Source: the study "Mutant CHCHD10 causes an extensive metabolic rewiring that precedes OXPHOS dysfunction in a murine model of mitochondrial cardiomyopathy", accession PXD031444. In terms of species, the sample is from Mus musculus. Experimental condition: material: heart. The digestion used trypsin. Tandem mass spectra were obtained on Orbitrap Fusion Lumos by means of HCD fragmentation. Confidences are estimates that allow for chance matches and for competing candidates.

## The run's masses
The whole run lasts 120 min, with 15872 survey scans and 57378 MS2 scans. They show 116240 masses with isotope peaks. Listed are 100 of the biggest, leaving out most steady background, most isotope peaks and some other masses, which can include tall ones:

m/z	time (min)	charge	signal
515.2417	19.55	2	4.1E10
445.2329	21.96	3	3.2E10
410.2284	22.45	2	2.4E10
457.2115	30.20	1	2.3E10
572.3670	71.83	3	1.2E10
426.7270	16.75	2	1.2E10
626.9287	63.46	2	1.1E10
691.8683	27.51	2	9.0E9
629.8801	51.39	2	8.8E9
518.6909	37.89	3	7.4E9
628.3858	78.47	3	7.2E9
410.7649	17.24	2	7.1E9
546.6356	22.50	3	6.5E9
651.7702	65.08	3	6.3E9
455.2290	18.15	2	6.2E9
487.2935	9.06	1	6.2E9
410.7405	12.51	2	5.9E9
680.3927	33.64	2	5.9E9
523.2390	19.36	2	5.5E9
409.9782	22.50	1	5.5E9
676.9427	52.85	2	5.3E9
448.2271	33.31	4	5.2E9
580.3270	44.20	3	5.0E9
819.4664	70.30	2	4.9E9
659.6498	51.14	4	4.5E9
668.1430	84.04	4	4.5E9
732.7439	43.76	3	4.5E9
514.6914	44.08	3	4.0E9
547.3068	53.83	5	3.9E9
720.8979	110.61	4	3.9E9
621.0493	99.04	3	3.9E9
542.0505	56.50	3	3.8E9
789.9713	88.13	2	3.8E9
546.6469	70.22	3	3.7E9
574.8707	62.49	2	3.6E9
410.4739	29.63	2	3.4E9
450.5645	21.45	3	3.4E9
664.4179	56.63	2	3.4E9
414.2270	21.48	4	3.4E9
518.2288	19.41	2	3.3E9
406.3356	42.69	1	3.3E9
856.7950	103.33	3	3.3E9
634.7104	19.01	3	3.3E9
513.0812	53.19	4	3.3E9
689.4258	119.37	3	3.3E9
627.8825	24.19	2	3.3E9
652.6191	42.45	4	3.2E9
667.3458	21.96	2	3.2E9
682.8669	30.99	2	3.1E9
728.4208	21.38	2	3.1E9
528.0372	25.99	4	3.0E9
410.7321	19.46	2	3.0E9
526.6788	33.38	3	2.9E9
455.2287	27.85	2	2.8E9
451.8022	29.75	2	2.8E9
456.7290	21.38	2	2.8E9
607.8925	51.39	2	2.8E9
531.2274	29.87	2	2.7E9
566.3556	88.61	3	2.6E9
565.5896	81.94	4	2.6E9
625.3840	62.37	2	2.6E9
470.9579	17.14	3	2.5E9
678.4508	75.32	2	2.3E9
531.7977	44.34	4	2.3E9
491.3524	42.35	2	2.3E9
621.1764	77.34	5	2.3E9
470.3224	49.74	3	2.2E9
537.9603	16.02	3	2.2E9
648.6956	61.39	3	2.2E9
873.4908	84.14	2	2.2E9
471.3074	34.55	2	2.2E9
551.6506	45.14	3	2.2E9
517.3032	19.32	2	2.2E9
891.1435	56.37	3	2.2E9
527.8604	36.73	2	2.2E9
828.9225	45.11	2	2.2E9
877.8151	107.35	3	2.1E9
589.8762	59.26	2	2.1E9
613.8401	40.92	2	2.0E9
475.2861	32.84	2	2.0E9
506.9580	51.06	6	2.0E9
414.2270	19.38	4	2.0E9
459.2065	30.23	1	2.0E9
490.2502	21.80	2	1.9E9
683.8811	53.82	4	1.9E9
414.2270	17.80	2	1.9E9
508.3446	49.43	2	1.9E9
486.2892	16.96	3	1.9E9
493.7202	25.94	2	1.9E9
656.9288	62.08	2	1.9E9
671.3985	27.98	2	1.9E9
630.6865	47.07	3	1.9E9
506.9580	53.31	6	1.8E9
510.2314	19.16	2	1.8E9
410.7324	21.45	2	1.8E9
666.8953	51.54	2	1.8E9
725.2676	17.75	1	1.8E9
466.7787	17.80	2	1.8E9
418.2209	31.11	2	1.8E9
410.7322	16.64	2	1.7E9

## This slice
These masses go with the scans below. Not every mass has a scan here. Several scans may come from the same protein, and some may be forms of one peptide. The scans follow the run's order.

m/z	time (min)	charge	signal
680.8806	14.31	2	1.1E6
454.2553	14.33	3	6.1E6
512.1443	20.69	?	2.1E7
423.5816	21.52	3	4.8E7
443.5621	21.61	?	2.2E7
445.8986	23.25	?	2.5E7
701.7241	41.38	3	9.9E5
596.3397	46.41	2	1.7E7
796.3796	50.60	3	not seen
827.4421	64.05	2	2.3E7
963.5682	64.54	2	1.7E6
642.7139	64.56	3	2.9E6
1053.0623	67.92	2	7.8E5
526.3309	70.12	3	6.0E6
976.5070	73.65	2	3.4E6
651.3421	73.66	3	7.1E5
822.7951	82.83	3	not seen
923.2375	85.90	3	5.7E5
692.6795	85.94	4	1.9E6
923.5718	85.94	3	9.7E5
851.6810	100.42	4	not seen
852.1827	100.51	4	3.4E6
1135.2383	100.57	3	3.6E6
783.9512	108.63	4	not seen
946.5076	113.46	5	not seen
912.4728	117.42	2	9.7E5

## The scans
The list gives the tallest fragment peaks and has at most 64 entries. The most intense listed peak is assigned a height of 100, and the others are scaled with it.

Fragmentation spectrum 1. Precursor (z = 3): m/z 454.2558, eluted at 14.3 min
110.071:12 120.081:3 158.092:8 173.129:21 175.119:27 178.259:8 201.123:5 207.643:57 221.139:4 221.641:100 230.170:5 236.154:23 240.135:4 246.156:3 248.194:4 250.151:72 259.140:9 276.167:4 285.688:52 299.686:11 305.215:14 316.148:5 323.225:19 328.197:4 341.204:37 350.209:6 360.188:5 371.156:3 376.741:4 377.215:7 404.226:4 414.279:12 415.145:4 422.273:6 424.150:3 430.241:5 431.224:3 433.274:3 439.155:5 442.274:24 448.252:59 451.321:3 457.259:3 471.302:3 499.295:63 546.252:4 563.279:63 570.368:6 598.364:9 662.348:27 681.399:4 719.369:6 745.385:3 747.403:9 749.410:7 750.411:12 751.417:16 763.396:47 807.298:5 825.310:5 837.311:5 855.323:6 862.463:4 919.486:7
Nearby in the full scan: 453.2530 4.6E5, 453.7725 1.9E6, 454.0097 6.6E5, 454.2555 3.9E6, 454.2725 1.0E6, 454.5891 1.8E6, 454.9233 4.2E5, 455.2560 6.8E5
Candidate: (tmtpro)-HGVTVDATTR (99%)
Source protein: Ankyrin-1 (Ank1, Q02357)
Peak assignments:
- y(1), 175.12
- y(2), 276.17
- y(3), 377.22
- y(4), 448.25
- y(5), 563.28
- y(6), 662.35
- y(7), 763.40
- y(8), 862.46
- y(9), 919.49
- b(1), 442.27
- b(1)++, 221.64
- b(2), 499.30
- b(2)++, 250.15
- b(3), 598.36
- b(3)++, 299.69
- b(4)++, 350.21
- b(6)++, 457.26
- y(1)-NH3, 158.09
- y(2)-NH3, 259.14
- y(3)-NH3, 360.19
- y(4)-H2O, 430.24
- y(4)-NH3, 431.22
- y(5)-NH3, 546.25
- y(7)-H2O, 745.39
- b(4)-H2O, 681.40
- b(4)-H2O++, 341.20
- a(1), 414.28
- a(2), 471.30
- a(3), 570.37
- int VT-CO, 173.13
- int VT, 201.12
- int TVD, 316.15
- imm H, 110.07
- tag ion, 305.22

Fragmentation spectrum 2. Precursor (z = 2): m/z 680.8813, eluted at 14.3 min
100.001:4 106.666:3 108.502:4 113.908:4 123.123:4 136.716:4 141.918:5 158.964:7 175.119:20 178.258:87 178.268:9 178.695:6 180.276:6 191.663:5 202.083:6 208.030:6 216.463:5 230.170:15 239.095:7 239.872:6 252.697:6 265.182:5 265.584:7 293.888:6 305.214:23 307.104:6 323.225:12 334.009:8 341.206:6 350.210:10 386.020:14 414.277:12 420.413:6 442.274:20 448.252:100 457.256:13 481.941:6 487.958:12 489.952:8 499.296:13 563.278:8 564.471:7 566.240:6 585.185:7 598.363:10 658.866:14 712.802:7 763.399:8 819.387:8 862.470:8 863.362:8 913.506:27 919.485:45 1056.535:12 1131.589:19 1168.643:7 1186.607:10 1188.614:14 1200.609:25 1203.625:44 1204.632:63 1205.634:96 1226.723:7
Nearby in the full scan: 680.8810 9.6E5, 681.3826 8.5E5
Same neutral mass as scan 1, in a different charge state and at about the same time. Shared peaks include scan 1's b(3), b(6)++, y(1), y(4), y(5), y(7), y(8) and y(9).
Candidate: (tmtpro)-HGVTVDATTR (99%)
Source protein: Ankyrin-1 (Ank1, Q02357)
Peak assignments:
- y(1), 175.12
- y(4), 448.25
- y(5), 563.28
- y(7), 763.40
- y(8), 862.47
- y(9), 919.49
- b(1), 442.27
- b(2), 499.30
- b(3), 598.36
- b(6), 913.51
- b(6)++, 457.26
- a(1), 414.28
- tag ion, 305.21

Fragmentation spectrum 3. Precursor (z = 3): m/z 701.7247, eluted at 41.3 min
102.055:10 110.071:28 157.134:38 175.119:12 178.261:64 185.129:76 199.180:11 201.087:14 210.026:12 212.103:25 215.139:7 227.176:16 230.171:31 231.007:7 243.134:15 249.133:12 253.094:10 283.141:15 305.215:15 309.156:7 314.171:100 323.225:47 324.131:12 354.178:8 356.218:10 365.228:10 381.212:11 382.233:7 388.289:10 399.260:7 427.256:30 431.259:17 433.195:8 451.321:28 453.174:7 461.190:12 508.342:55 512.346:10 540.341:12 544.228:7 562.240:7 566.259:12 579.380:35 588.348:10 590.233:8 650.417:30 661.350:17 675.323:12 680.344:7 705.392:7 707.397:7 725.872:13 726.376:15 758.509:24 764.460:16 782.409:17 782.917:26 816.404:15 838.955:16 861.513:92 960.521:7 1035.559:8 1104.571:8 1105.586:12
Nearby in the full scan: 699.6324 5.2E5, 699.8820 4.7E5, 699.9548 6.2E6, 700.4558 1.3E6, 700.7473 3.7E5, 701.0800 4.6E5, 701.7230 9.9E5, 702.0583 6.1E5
Candidate: LAELLLEHDAHPNAAGK(tmtpro) (99%)
Source protein: Ankyrin-1 (Ank1, Q02357)
Peak assignments:
- y(1), 451.32
- y(2), 508.34
- y(3), 579.38
- y(4), 650.42
- y(5), 764.46
- y(6), 861.51
- y(6)++, 431.26
- y(10)++, 661.35
- y(11)++, 725.87
- y(12)++, 782.41
- y(13)++, 838.96
- b(2), 185.13
- b(3), 314.17
- b(4), 427.26
- b(5), 540.34
- b(10), 1105.59
- a(2), 157.13
- a(4), 399.26
- a(5), 512.35
- int LL-CO, 199.18
- int AE, 201.09
- int PN, 212.10
- int EL-CO, 215.14
- int LL, 227.18
- int EL, 243.13
- int HD, 253.09
- int PNA, 283.14
- int HDA, 324.13
- int PNAA, 354.18
- int ELL, 356.22
- int EHDA, 453.17
- int HDAH, 461.19
- imm E, 102.06
- imm H, 110.07
- tag ion, 305.22
- y(11)++ isotope, 726.38
- y(12)++ isotope, 782.92

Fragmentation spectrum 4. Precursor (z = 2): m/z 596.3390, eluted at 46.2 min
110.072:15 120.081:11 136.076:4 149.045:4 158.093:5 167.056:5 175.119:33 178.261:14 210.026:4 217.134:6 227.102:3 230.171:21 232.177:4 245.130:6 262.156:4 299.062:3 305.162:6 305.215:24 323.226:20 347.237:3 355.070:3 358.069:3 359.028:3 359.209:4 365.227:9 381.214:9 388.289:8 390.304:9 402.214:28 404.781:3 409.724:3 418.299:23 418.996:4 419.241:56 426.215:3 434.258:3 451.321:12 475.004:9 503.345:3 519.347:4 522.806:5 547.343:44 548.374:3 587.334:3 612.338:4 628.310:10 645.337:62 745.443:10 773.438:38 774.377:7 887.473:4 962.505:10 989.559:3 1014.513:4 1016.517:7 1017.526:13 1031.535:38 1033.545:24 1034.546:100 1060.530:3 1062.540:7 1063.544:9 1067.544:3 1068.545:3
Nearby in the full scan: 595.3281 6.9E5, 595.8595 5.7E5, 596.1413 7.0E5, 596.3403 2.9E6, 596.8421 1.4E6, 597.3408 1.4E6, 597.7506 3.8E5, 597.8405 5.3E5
Candidate: (tmtpro)-IEPEPFR (90%)
Source protein: Glutathione synthetase (Gss, P51855)
Peak assignments:
- y(1), 175.12
- y(3), 419.24
- y(5), 645.34
- y(6), 774.38
- b(1), 418.30
- b(2), 547.34
- b(4), 773.44
- y(1)-NH3, 158.09
- y(2)-NH3, 305.16
- y(3)-NH3, 402.21
- y(5)-NH3, 628.31
- a(1), 390.30
- a(2), 519.35
- a(4), 745.44
- p-H2O++, 587.33
- int PF-CO, 217.13
- int EP, 227.10
- int PF, 245.13
- imm F, 120.08
- tag ion, 305.22

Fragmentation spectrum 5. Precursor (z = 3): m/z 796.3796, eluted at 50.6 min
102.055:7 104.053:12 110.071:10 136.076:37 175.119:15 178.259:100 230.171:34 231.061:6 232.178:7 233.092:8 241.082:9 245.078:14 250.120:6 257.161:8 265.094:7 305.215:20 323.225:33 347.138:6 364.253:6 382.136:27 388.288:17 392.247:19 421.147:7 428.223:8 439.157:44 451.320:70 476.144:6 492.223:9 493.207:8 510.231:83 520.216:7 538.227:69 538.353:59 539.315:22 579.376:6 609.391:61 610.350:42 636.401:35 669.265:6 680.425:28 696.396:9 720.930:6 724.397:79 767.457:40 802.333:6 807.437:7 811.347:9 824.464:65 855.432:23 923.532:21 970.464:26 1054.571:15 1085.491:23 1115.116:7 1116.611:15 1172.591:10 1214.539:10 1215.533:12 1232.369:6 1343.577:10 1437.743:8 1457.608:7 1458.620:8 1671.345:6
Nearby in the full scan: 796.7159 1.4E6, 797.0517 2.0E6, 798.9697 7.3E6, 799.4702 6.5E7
Candidate: (tmtpro)-SFANMDDEENYSAASK(tmtpro) (90%)
Source protein: Centromere/kinetochore protein zw10 homolog (Zw10, O54692)
Peak assignments:
- y(1), 451.32
- y(2), 538.35
- y(3), 609.39
- y(4), 680.43
- y(5), 767.46
- b(1), 392.25
- b(2), 539.32
- b(3), 610.35
- b(4), 724.40
- b(5), 855.43
- b(6), 970.46
- b(7), 1085.49
- b(8), 1214.54
- b(9), 1343.58
- b(10), 1457.61
- a(1), 364.25
- a(4), 696.40
- int DD, 231.06
- int DE, 245.08
- int NMDD, 476.14
- imm E, 102.06
- imm M, 104.05
- imm Y, 136.08
- tag ion, 305.22
- b(8) isotope, 1215.53
- b(10) isotope, 1458.62

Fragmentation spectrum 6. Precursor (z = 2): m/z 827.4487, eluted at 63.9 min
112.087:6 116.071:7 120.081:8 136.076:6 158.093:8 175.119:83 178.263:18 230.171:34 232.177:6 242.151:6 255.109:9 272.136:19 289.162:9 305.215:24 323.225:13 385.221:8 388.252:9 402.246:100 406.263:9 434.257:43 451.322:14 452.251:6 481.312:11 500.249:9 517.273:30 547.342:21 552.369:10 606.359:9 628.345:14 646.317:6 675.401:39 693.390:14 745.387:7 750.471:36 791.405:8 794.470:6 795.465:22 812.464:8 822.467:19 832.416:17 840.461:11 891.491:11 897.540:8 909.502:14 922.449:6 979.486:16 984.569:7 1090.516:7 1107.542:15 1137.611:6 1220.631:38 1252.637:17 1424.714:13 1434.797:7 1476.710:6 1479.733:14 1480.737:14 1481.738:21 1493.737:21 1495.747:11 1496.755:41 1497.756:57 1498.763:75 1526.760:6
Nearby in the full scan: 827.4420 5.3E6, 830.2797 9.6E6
Candidate: (tmtpro)-ELQFSVEDINR (90%)
Source protein: Ankyrin-1 (Ank1, Q02357)
Peak assignments:
- y(1), 175.12
- y(2), 289.16
- y(3), 402.25
- y(4), 517.27
- y(5), 646.32
- y(6), 745.39
- y(7), 832.42
- y(8), 979.49
- y(9), 1107.54
- y(10), 1220.63
- b(1), 434.26
- b(2), 547.34
- b(3), 675.40
- b(4), 822.47
- b(5), 909.50
- b(7), 1137.61
- b(8), 1252.64
- y(1)-NH3, 158.09
- y(2)-NH3, 272.14
- y(3)-NH3, 385.22
- y(4)-NH3, 500.25
- y(9)-NH3, 1090.52
- b(5)-H2O, 891.49
- a(1), 406.26
- a(4), 794.47
- int LQ, 242.15
- imm R-NH3, 112.09
- imm F, 120.08
- tag ion, 305.22

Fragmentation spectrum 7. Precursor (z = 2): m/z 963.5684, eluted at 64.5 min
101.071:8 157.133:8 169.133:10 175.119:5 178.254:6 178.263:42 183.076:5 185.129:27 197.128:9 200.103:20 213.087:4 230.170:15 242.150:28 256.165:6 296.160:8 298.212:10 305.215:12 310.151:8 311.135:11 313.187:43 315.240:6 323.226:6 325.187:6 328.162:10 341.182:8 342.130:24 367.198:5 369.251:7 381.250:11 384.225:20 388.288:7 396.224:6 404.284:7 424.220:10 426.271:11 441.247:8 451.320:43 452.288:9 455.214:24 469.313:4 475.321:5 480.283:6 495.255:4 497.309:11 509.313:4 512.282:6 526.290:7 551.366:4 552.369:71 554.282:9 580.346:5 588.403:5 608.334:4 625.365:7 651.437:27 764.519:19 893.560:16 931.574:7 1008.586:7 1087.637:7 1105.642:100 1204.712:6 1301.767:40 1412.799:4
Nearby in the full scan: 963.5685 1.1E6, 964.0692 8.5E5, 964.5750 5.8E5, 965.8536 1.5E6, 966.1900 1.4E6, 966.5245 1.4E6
Candidate: LALQAQPVPDELVTK(tmtpro) (99%)
Source protein: Ankyrin-1 (Ank1, Q02357)
Peak assignments:
- y(1), 451.32
- y(2), 552.37
- y(3), 651.44
- y(4), 764.52
- y(5), 893.56
- y(6), 1008.59
- y(7), 1105.64
- y(8), 1204.71
- y(9), 1301.77
- b(2), 185.13
- b(3), 298.21
- b(4), 426.27
- b(5), 497.31
- b(6), 625.37
- y(7)-H2O, 1087.64
- y(10)-NH3, 1412.80
- b(5)-NH3, 480.28
- a(2), 157.13
- a(5), 469.31
- int PV-CO, 169.13
- int PV, 197.13
- int QA, 200.10
- int PD, 213.09
- int LQ, 242.15
- int ALQ, 313.19
- int QPV, 325.19
- int QAQ, 328.16
- int PDE, 342.13
- int ALQA, 384.23
- int AQPV, 396.22
- int LQAQ, 441.25
- int PDEL, 455.21
- int PDELV, 554.28
- imm Q, 101.07
- tag ion, 305.22

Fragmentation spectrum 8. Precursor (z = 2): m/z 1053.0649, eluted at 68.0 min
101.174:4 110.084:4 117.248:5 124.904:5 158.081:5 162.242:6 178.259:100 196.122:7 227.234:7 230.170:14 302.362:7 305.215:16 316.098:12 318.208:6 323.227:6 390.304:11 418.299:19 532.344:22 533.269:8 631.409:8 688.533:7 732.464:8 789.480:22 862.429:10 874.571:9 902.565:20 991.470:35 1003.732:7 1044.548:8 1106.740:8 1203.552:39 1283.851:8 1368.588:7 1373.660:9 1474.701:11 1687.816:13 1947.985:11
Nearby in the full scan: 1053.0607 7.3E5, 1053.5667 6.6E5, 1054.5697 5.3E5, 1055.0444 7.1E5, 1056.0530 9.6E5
Candidate: (tmtpro)-INVTGIPDELSEEQTR (90%)
Source protein: N-myc-interactor (Nmi, O35309)
Peak assignments:
- y(4), 533.27
- y(7), 862.43
- y(8), 991.47
- y(10), 1203.55
- y(12), 1373.66
- y(13), 1474.70
- y(15), 1687.82
- b(1), 418.30
- b(2), 532.34
- b(3), 631.41
- b(4), 732.46
- b(5), 789.48
- b(6), 902.57
- a(1), 390.30
- a(6), 874.57
- p-NH3++, 1044.55
- tag ion, 305.22

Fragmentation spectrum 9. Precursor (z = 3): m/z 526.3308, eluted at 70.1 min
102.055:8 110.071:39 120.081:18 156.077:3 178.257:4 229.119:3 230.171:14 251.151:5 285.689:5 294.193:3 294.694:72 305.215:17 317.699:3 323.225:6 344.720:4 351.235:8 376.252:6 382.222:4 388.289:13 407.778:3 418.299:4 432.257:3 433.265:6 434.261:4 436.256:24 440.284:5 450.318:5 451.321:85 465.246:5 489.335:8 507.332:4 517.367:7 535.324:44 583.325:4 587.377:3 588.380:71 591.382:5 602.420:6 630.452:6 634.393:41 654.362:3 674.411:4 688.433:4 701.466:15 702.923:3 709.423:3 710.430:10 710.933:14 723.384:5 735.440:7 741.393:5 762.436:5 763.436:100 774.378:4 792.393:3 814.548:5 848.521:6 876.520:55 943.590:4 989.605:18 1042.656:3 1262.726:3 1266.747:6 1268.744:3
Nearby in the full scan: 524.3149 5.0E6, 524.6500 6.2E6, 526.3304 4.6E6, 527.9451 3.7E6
Candidate: (tmtpro)-MVVELLHK(tmtpro) (99%)
Source protein: Ankyrin-1 (Ank1, Q02357)
Peak assignments:
- y(1), 451.32
- y(2), 588.38
- y(2)++, 294.69
- y(3), 701.47
- y(3)++, 351.24
- y(4), 814.55
- y(4)++, 407.78
- y(5), 943.59
- y(6), 1042.66
- b(1), 436.26
- b(2), 535.32
- b(3), 634.39
- b(4), 763.44
- b(5), 876.52
- b(6), 989.61
- a(2), 507.33
- a(4), 735.44
- a(5), 848.52
- int VE, 229.12
- int LH, 251.15
- imm E, 102.06
- imm H, 110.07
- tag ion, 305.22

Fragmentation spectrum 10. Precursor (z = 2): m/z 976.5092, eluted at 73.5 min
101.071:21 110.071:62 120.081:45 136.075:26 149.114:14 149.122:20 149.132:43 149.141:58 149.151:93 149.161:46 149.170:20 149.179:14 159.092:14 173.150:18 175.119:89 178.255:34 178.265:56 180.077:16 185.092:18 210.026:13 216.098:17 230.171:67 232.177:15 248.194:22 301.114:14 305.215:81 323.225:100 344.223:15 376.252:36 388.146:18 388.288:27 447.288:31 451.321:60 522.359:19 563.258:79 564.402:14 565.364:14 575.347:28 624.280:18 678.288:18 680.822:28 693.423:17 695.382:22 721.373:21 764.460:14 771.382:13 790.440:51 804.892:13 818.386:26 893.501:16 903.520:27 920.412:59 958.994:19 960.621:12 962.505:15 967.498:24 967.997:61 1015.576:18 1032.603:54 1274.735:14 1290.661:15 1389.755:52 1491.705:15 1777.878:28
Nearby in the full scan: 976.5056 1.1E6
Candidate: (tmtpro)-RLTLEDLEDSWDR (90%)
Source protein: Pre-mRNA-processing-splicing factor 8 (Prpf8, Q99PV0)
Peak assignments:
- y(1), 175.12
- y(4), 563.26
- y(5), 678.29
- y(7), 920.41
- y(12), 1491.71
- b(6), 1032.60
- b(8), 1274.74
- b(9), 1389.76
- b(9)++, 695.38
- b(6)-NH3, 1015.58
- p-H2O++, 967.50
- p-NH3++, 968.00
- imm W, 159.09
- tag ion, 305.22

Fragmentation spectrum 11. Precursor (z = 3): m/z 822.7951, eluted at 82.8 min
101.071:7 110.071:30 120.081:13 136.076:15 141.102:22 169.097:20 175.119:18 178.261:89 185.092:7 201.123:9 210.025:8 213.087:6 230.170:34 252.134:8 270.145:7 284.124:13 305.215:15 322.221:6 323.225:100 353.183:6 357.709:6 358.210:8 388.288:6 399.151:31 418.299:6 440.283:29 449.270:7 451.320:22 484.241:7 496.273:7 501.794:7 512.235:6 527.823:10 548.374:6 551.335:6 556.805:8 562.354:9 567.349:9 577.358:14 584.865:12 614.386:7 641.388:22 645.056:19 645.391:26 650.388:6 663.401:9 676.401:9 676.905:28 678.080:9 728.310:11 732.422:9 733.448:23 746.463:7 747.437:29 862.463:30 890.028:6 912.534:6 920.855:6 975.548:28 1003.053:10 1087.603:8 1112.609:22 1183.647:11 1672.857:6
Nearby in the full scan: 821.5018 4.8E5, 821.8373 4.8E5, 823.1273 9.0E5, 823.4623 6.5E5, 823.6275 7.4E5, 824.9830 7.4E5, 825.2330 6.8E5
Candidate: none found

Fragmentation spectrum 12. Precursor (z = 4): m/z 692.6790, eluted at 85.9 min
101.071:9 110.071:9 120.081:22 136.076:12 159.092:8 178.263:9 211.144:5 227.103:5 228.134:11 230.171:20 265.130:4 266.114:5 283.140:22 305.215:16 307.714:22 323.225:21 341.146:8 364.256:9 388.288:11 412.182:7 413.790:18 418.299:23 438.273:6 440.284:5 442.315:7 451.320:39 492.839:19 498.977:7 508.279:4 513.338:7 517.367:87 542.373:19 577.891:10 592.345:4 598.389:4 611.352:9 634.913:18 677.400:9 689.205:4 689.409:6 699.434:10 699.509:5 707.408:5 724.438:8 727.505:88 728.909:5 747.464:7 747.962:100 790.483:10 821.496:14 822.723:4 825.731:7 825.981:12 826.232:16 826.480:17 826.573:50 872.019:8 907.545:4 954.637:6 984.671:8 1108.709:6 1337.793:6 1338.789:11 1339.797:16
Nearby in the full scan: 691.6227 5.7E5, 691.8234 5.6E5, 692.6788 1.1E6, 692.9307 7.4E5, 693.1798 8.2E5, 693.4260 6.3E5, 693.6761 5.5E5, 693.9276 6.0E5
Candidate: (tmtpro)-LVPLVQATFPENAVTK(tmtpro)K(tmtpro) (99%)
Source protein: Ankyrin-1 (Ank1, Q02357)
Peak assignments:
- y(1), 451.32
- y(2)++, 442.32
- y(3), 984.67
- y(3)++, 492.84
- y(4)++, 542.37
- y(5)++, 577.89
- y(6)++, 634.91
- y(7)++, 699.43
- y(8)++, 747.96
- y(8)+++, 498.98
- y(9)++, 821.50
- y(10)++, 872.02
- y(11)++, 907.55
- b(1), 418.30
- b(2), 517.37
- b(4), 727.51
- b(5), 826.57
- b(6), 954.64
- b(8)-H2O, 1108.71
- a(4), 699.51
- int PL, 211.14
- int PE, 227.10
- int VQ, 228.13
- int PEN, 341.15
- int PENA, 412.18
- int PLVQ, 438.27
- imm Q, 101.07
- imm F, 120.08
- tag ion, 305.22

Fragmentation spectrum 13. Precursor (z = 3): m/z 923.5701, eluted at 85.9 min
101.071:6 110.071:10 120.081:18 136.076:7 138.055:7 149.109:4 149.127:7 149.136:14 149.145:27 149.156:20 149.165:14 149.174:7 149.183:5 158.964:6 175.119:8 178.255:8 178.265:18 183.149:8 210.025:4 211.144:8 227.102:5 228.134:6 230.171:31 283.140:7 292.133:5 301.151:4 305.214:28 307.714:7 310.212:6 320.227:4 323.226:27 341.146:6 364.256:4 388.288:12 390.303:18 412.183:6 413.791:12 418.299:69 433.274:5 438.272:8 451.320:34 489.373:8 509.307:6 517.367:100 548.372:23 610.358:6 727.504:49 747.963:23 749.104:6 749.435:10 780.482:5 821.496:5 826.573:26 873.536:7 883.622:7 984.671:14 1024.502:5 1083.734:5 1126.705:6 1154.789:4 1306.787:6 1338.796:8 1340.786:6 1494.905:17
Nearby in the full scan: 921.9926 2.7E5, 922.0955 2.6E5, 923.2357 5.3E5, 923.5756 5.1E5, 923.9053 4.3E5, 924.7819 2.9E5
Candidate: (tmtpro)-LVPLVQATFPENAVTK(tmtpro)K(tmtpro) via the M+1 peak (99%)
Source protein: Ankyrin-1 (Ank1, Q02357)
Peak assignments:
- y(1), 451.32
- y(2), 883.62
- y(3), 984.67
- y(4), 1083.73
- y(8), 1494.91
- y(8)++, 747.96
- y(9)++, 821.50
- b(1), 418.30
- b(2), 517.37
- b(4), 727.50
- b(5), 826.57
- a(1), 390.30
- a(2), 489.37
- int PL-CO, 183.15
- int PL, 211.14
- int PE, 227.10
- int VQ, 228.13
- int QAT-H2O, 283.14
- int QAT, 301.15
- int VPL, 310.21
- int PEN, 341.15
- int PENA, 412.18
- int PLVQ, 438.27
- int PLVQA, 509.31
- int PLVQAT, 610.36
- imm Q, 101.07
- imm F, 120.08
- tag ion, 305.21

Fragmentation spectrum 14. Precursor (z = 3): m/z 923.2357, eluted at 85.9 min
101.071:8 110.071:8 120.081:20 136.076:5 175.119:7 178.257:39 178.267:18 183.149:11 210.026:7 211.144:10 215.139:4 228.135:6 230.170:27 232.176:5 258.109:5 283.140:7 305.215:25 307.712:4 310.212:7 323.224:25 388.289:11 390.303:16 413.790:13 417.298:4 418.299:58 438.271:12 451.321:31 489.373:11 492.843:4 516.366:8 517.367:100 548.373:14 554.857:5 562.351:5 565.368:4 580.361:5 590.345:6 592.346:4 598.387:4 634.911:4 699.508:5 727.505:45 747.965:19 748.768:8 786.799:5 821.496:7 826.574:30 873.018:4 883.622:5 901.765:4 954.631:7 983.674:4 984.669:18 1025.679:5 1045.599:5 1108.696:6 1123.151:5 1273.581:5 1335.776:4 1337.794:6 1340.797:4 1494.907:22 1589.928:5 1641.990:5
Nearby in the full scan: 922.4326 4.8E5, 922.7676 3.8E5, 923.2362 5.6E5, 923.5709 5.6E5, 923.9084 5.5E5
Same neutral mass as scan 12, in a different charge state and at about the same time. The peaks in common include scan 12's b(5), b(6), y(1), y(3), y(3)++, y(6)++, y(8)++ and y(9)++.
Candidate: (tmtpro)-LVPLVQATFPENAVTK(tmtpro)K(tmtpro) (99%)
Source protein: Ankyrin-1 (Ank1, Q02357)
Peak assignments:
- y(1), 451.32
- y(2), 883.62
- y(3), 984.67
- y(3)++, 492.84
- y(6)++, 634.91
- y(8), 1494.91
- y(8)++, 747.97
- y(9), 1641.99
- y(9)++, 821.50
- b(1), 418.30
- b(2), 517.37
- b(4), 727.51
- b(5), 826.57
- b(6), 954.63
- b(7), 1025.68
- b(8)-H2O, 1108.70
- a(1), 390.30
- a(2), 489.37
- a(4), 699.51
- int PL-CO, 183.15
- int PL, 211.14
- int VQ, 228.14
- int VPL, 310.21
- int PLVQ, 438.27
- imm Q, 101.07
- imm F, 120.08
- tag ion, 305.22

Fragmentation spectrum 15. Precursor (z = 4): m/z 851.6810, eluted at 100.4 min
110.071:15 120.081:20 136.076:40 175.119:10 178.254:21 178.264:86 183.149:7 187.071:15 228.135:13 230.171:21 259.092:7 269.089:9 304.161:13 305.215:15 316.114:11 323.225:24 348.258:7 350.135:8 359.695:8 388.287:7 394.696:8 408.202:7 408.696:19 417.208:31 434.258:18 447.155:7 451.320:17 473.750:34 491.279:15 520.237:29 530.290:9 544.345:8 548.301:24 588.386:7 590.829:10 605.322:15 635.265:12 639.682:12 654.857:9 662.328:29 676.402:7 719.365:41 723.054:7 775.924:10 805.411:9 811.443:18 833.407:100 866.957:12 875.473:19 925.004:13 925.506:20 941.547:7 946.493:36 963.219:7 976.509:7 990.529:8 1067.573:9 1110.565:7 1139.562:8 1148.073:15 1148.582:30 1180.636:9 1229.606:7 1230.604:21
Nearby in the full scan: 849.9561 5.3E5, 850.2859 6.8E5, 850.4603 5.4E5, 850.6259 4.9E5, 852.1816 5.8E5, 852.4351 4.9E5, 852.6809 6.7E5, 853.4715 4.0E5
Candidate: (tmtpro)-EGGGNNLYGEEMVQALEQLK(tmtpro)DSEER (99%)
Source protein: Glutathione synthetase (Gss, P51855)
Peak assignments:
- y(1), 175.12
- y(2), 304.16
- y(4), 520.24
- y(5), 635.27
- y(6), 1067.57
- y(7)++, 590.83
- y(8)++, 654.86
- y(10)++, 775.92
- y(11)++, 811.44
- y(12)++, 875.47
- y(13)++, 925.00
- y(14)++, 990.53
- y(17)++, 1148.07
- y(18)++, 1229.61
- b(1), 434.26
- b(2), 491.28
- b(3), 548.30
- b(4), 605.32
- b(5), 719.37
- b(6), 833.41
- b(7), 946.49
- y(12)-NH3++, 866.96
- y(16)-H2O++, 1110.57
- y(17)-NH3++, 1139.56
- b(3)-H2O, 530.29
- a(6), 805.41
- int GE, 187.07
- int NL, 228.14
- int EE, 259.09
- int GEE, 316.11
- int YGE, 350.14
- int GEEM, 447.16
- imm Y, 136.08
- tag ion, 305.22
- y(13)++ isotope, 925.51
- y(17)++ isotope, 1148.58

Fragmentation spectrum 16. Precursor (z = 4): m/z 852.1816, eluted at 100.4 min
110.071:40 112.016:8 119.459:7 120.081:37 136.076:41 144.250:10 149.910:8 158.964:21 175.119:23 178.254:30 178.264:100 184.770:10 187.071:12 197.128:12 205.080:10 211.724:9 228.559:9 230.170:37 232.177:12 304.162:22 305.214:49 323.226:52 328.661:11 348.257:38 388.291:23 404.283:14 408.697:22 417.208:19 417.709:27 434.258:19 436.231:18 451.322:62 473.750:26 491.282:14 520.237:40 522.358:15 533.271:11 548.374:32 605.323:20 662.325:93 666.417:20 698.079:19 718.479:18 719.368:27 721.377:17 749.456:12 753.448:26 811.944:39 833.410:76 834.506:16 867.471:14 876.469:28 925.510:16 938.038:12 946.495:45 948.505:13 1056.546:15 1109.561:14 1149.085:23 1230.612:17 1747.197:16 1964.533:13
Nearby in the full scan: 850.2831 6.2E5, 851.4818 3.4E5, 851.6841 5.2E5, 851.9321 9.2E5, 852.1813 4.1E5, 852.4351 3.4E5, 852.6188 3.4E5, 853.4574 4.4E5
Candidate: (tmtpro)-EGGGNNLYGEEMVQALEQLK(tmtpro)DSEER via the M+2 peak (75%) / (tmtpro)-EGGGNNLYGEEMVQALEQ(deam)LK(tmtpro)DSEER via the M+1 peak (10%) / another sequence or form (15%)
A deamidated peptide is hard to tell from a heavier isotope of the unmodified one.
Source protein: Glutathione synthetase (Gss, P51855)
Peak assignments for the leading candidate:
- y(1), 175.12
- y(2), 304.16
- y(4), 520.24
- b(1), 434.26
- b(2), 491.28
- b(4), 605.32
- b(5), 719.37
- b(6), 833.41
- b(7), 946.50
- b(8), 1109.56
- imm Y, 136.08
- tag ion, 305.21

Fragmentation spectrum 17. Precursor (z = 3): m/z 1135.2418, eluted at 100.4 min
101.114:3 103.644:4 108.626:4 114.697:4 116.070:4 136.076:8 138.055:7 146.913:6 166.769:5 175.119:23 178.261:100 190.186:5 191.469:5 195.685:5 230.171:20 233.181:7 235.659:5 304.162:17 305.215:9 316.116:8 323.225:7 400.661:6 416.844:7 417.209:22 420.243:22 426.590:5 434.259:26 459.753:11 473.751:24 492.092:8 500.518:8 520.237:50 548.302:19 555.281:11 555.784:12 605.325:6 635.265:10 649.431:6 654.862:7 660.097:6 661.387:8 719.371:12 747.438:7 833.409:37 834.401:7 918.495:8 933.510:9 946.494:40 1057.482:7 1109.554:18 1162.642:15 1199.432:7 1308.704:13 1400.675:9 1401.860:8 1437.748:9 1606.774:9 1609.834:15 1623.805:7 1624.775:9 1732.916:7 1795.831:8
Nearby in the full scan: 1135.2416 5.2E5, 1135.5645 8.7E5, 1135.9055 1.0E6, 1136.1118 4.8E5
The same neutral mass as scan 15, at another charge and at about the same time. Shared peaks include scan 15's b(5), b(6), b(7), y(1), y(2), y(4), y(5) and y(8)++.
Candidate: (tmtpro)-EGGGNNLYGEEMVQALEQLK(tmtpro)DSEER (99%)
Source protein: Glutathione synthetase (Gss, P51855)
Peak assignments:
- y(1), 175.12
- y(2), 304.16
- y(4), 520.24
- y(5), 635.27
- y(8), 1308.70
- y(8)++, 654.86
- y(9), 1437.75
- b(1), 434.26
- b(3), 548.30
- b(4), 605.33
- b(5), 719.37
- b(6), 833.41
- b(7), 946.49
- b(8), 1109.55
- y(7)-H2O, 1162.64
- y(12)-NH3, 1732.92
- b(24)-NH3++, 1606.77
- a(7), 918.50
- int GEE, 316.12
- imm Y, 136.08
- tag ion, 305.22

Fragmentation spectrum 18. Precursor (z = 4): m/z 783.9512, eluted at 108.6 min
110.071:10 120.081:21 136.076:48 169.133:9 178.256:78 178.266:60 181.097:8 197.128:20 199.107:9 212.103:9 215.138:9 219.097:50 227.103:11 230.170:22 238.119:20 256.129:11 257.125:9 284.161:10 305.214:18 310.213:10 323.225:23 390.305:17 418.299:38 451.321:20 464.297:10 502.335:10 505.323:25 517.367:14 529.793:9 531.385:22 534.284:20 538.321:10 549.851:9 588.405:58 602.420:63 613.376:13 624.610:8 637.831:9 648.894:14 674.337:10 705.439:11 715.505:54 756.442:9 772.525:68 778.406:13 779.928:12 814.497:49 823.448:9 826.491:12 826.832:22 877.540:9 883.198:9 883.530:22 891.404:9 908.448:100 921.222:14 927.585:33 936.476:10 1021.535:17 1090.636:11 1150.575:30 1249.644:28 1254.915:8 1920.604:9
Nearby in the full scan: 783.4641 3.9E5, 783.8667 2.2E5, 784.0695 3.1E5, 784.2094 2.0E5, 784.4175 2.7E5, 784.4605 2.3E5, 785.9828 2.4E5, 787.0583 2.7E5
Candidate: (tmtpro)-IIALGPTGAQFLSPVIVEIPHFASHGR via the M+1 peak (90%)
Source protein: Ankyrin-1 (Ank1, Q02357)
Peak assignments:
- y(6), 674.34
- y(8), 908.45
- y(9), 1021.54
- y(10), 1150.58
- y(11), 1249.64
- y(14)++, 779.93
- y(15)++, 823.45
- b(1), 418.30
- b(2), 531.39
- b(3), 602.42
- b(4), 715.51
- b(5), 772.53
- a(1), 390.31
- int GPT-H2O, 238.12
- int GPT, 256.13
- int GAQ, 257.13
- int SPV, 284.16
- int PVI, 310.21
- int PVIVE, 538.32
- imm H, 110.07
- imm F, 120.08
- tag ion, 305.21

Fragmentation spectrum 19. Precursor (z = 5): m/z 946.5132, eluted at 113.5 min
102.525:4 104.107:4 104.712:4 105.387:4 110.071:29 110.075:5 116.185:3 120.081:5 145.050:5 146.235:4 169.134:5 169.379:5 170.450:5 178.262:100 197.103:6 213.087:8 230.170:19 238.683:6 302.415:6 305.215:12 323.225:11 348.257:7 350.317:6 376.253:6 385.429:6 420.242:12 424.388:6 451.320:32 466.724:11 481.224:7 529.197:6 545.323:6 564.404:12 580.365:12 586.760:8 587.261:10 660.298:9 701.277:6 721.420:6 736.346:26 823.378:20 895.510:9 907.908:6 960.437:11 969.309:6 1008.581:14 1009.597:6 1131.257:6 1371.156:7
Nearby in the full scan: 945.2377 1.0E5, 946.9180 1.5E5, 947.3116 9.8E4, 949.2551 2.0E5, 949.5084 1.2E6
Candidate: (tmtpro)-DGSGDSHPDFPEDADIDLK(tmtpro)DVDK(tmtpro)ILLISEDLK(tmtpro) (90%)
Source protein: Peptidyl-prolyl cis-trans isomerase D (Ppid, Q9CR16)
Peak assignments:
- y(1), 451.32
- y(2), 564.40
- y(5), 895.51
- y(6), 1008.58
- b(1), 420.24
- b(5), 736.35
- b(6), 823.38
- b(7), 960.44
- b(9)++, 586.76
- b(10)++, 660.30
- int PDFPED, 701.28
- imm H, 110.07
- imm F, 120.08
- tag ion, 305.22
- b(9)++ isotope, 587.26

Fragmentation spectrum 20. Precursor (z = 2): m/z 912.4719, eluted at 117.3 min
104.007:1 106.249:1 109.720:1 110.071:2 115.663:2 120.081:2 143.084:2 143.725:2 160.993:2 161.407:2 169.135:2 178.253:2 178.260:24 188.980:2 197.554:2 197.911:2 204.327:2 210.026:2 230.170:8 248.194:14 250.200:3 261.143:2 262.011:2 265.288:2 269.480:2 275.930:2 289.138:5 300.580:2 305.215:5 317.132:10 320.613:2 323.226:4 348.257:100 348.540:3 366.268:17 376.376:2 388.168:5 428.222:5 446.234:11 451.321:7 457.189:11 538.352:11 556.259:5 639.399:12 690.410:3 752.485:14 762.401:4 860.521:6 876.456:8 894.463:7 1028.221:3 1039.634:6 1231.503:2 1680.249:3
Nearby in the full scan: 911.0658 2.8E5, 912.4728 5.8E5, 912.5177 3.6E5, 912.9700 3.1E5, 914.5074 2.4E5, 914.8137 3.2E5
Candidate: no reliable match

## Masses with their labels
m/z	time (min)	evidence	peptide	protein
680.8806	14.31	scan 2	(tmtpro)-HGVTVDATTR	Ank1
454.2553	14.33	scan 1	(tmtpro)-HGVTVDATTR	Ank1
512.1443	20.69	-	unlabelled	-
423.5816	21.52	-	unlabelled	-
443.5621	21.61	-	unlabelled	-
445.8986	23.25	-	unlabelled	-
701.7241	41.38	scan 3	LAELLLEHDAHPNAAGK(tmtpro)	Ank1
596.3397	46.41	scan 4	(tmtpro)-IEPEPFR	Gss
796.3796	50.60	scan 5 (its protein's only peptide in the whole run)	(tmtpro)-SFANMDDEENYSAASK(tmtpro)	Zw10 (rests on one peptide)
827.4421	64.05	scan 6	(tmtpro)-ELQFSVEDINR	Ank1
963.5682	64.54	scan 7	LALQAQPVPDELVTK(tmtpro)	Ank1
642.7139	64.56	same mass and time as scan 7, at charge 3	LALQAQPVPDELVTK(tmtpro)	Ank1
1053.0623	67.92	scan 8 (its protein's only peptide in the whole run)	(tmtpro)-INVTGIPDELSEEQTR	Nmi (rests on one peptide)
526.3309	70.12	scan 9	(tmtpro)-MVVELLHK(tmtpro)	Ank1
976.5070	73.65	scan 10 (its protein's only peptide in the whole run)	(tmtpro)-RLTLEDLEDSWDR	Prpf8 (rests on one peptide)
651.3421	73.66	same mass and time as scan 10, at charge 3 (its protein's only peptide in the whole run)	(tmtpro)-RLTLEDLEDSWDR	Prpf8 (rests on one peptide)
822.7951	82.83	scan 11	unlabelled	-
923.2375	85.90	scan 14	(tmtpro)-LVPLVQATFPENAVTK(tmtpro)K(tmtpro)	Ank1
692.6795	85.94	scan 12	(tmtpro)-LVPLVQATFPENAVTK(tmtpro)K(tmtpro)	Ank1
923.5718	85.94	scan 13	(tmtpro)-LVPLVQATFPENAVTK(tmtpro)K(tmtpro) via the M+1 peak	Ank1
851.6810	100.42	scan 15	(tmtpro)-EGGGNNLYGEEMVQALEQLK(tmtpro)DSEER	Gss
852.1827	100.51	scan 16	(tmtpro)-EGGGNNLYGEEMVQALEQLK(tmtpro)DSEER via the M+2 peak (uncertain)	Gss
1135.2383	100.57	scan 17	(tmtpro)-EGGGNNLYGEEMVQALEQLK(tmtpro)DSEER	Gss
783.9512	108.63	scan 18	(tmtpro)-IIALGPTGAQFLSPVIVEIPHFASHGR via the M+1 peak	Ank1
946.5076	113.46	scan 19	(tmtpro)-DGSGDSHPDFPEDADIDLK(tmtpro)DVDK(tmtpro)ILLISEDLK(tmtpro)	Ppid
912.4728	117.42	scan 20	unlabelled	-

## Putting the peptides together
- Scans 1, 2, 3, 6, 7, 9, 12, 13, 14 and 18: 7 peptides of Ankyrin-1 (Ank1, Q02357). These scans cover residues 56-63, 547-563, 686-695, 971-997, 1083-1099, 1102-1116 and 1420-1430 of its 1862 residues.
- Scans 4, 15, 16 and 17: 2 peptides of Glutathione synthetase (Gss, P51855). These scans cover residues 368-392 and 401-407 of its 474 residues.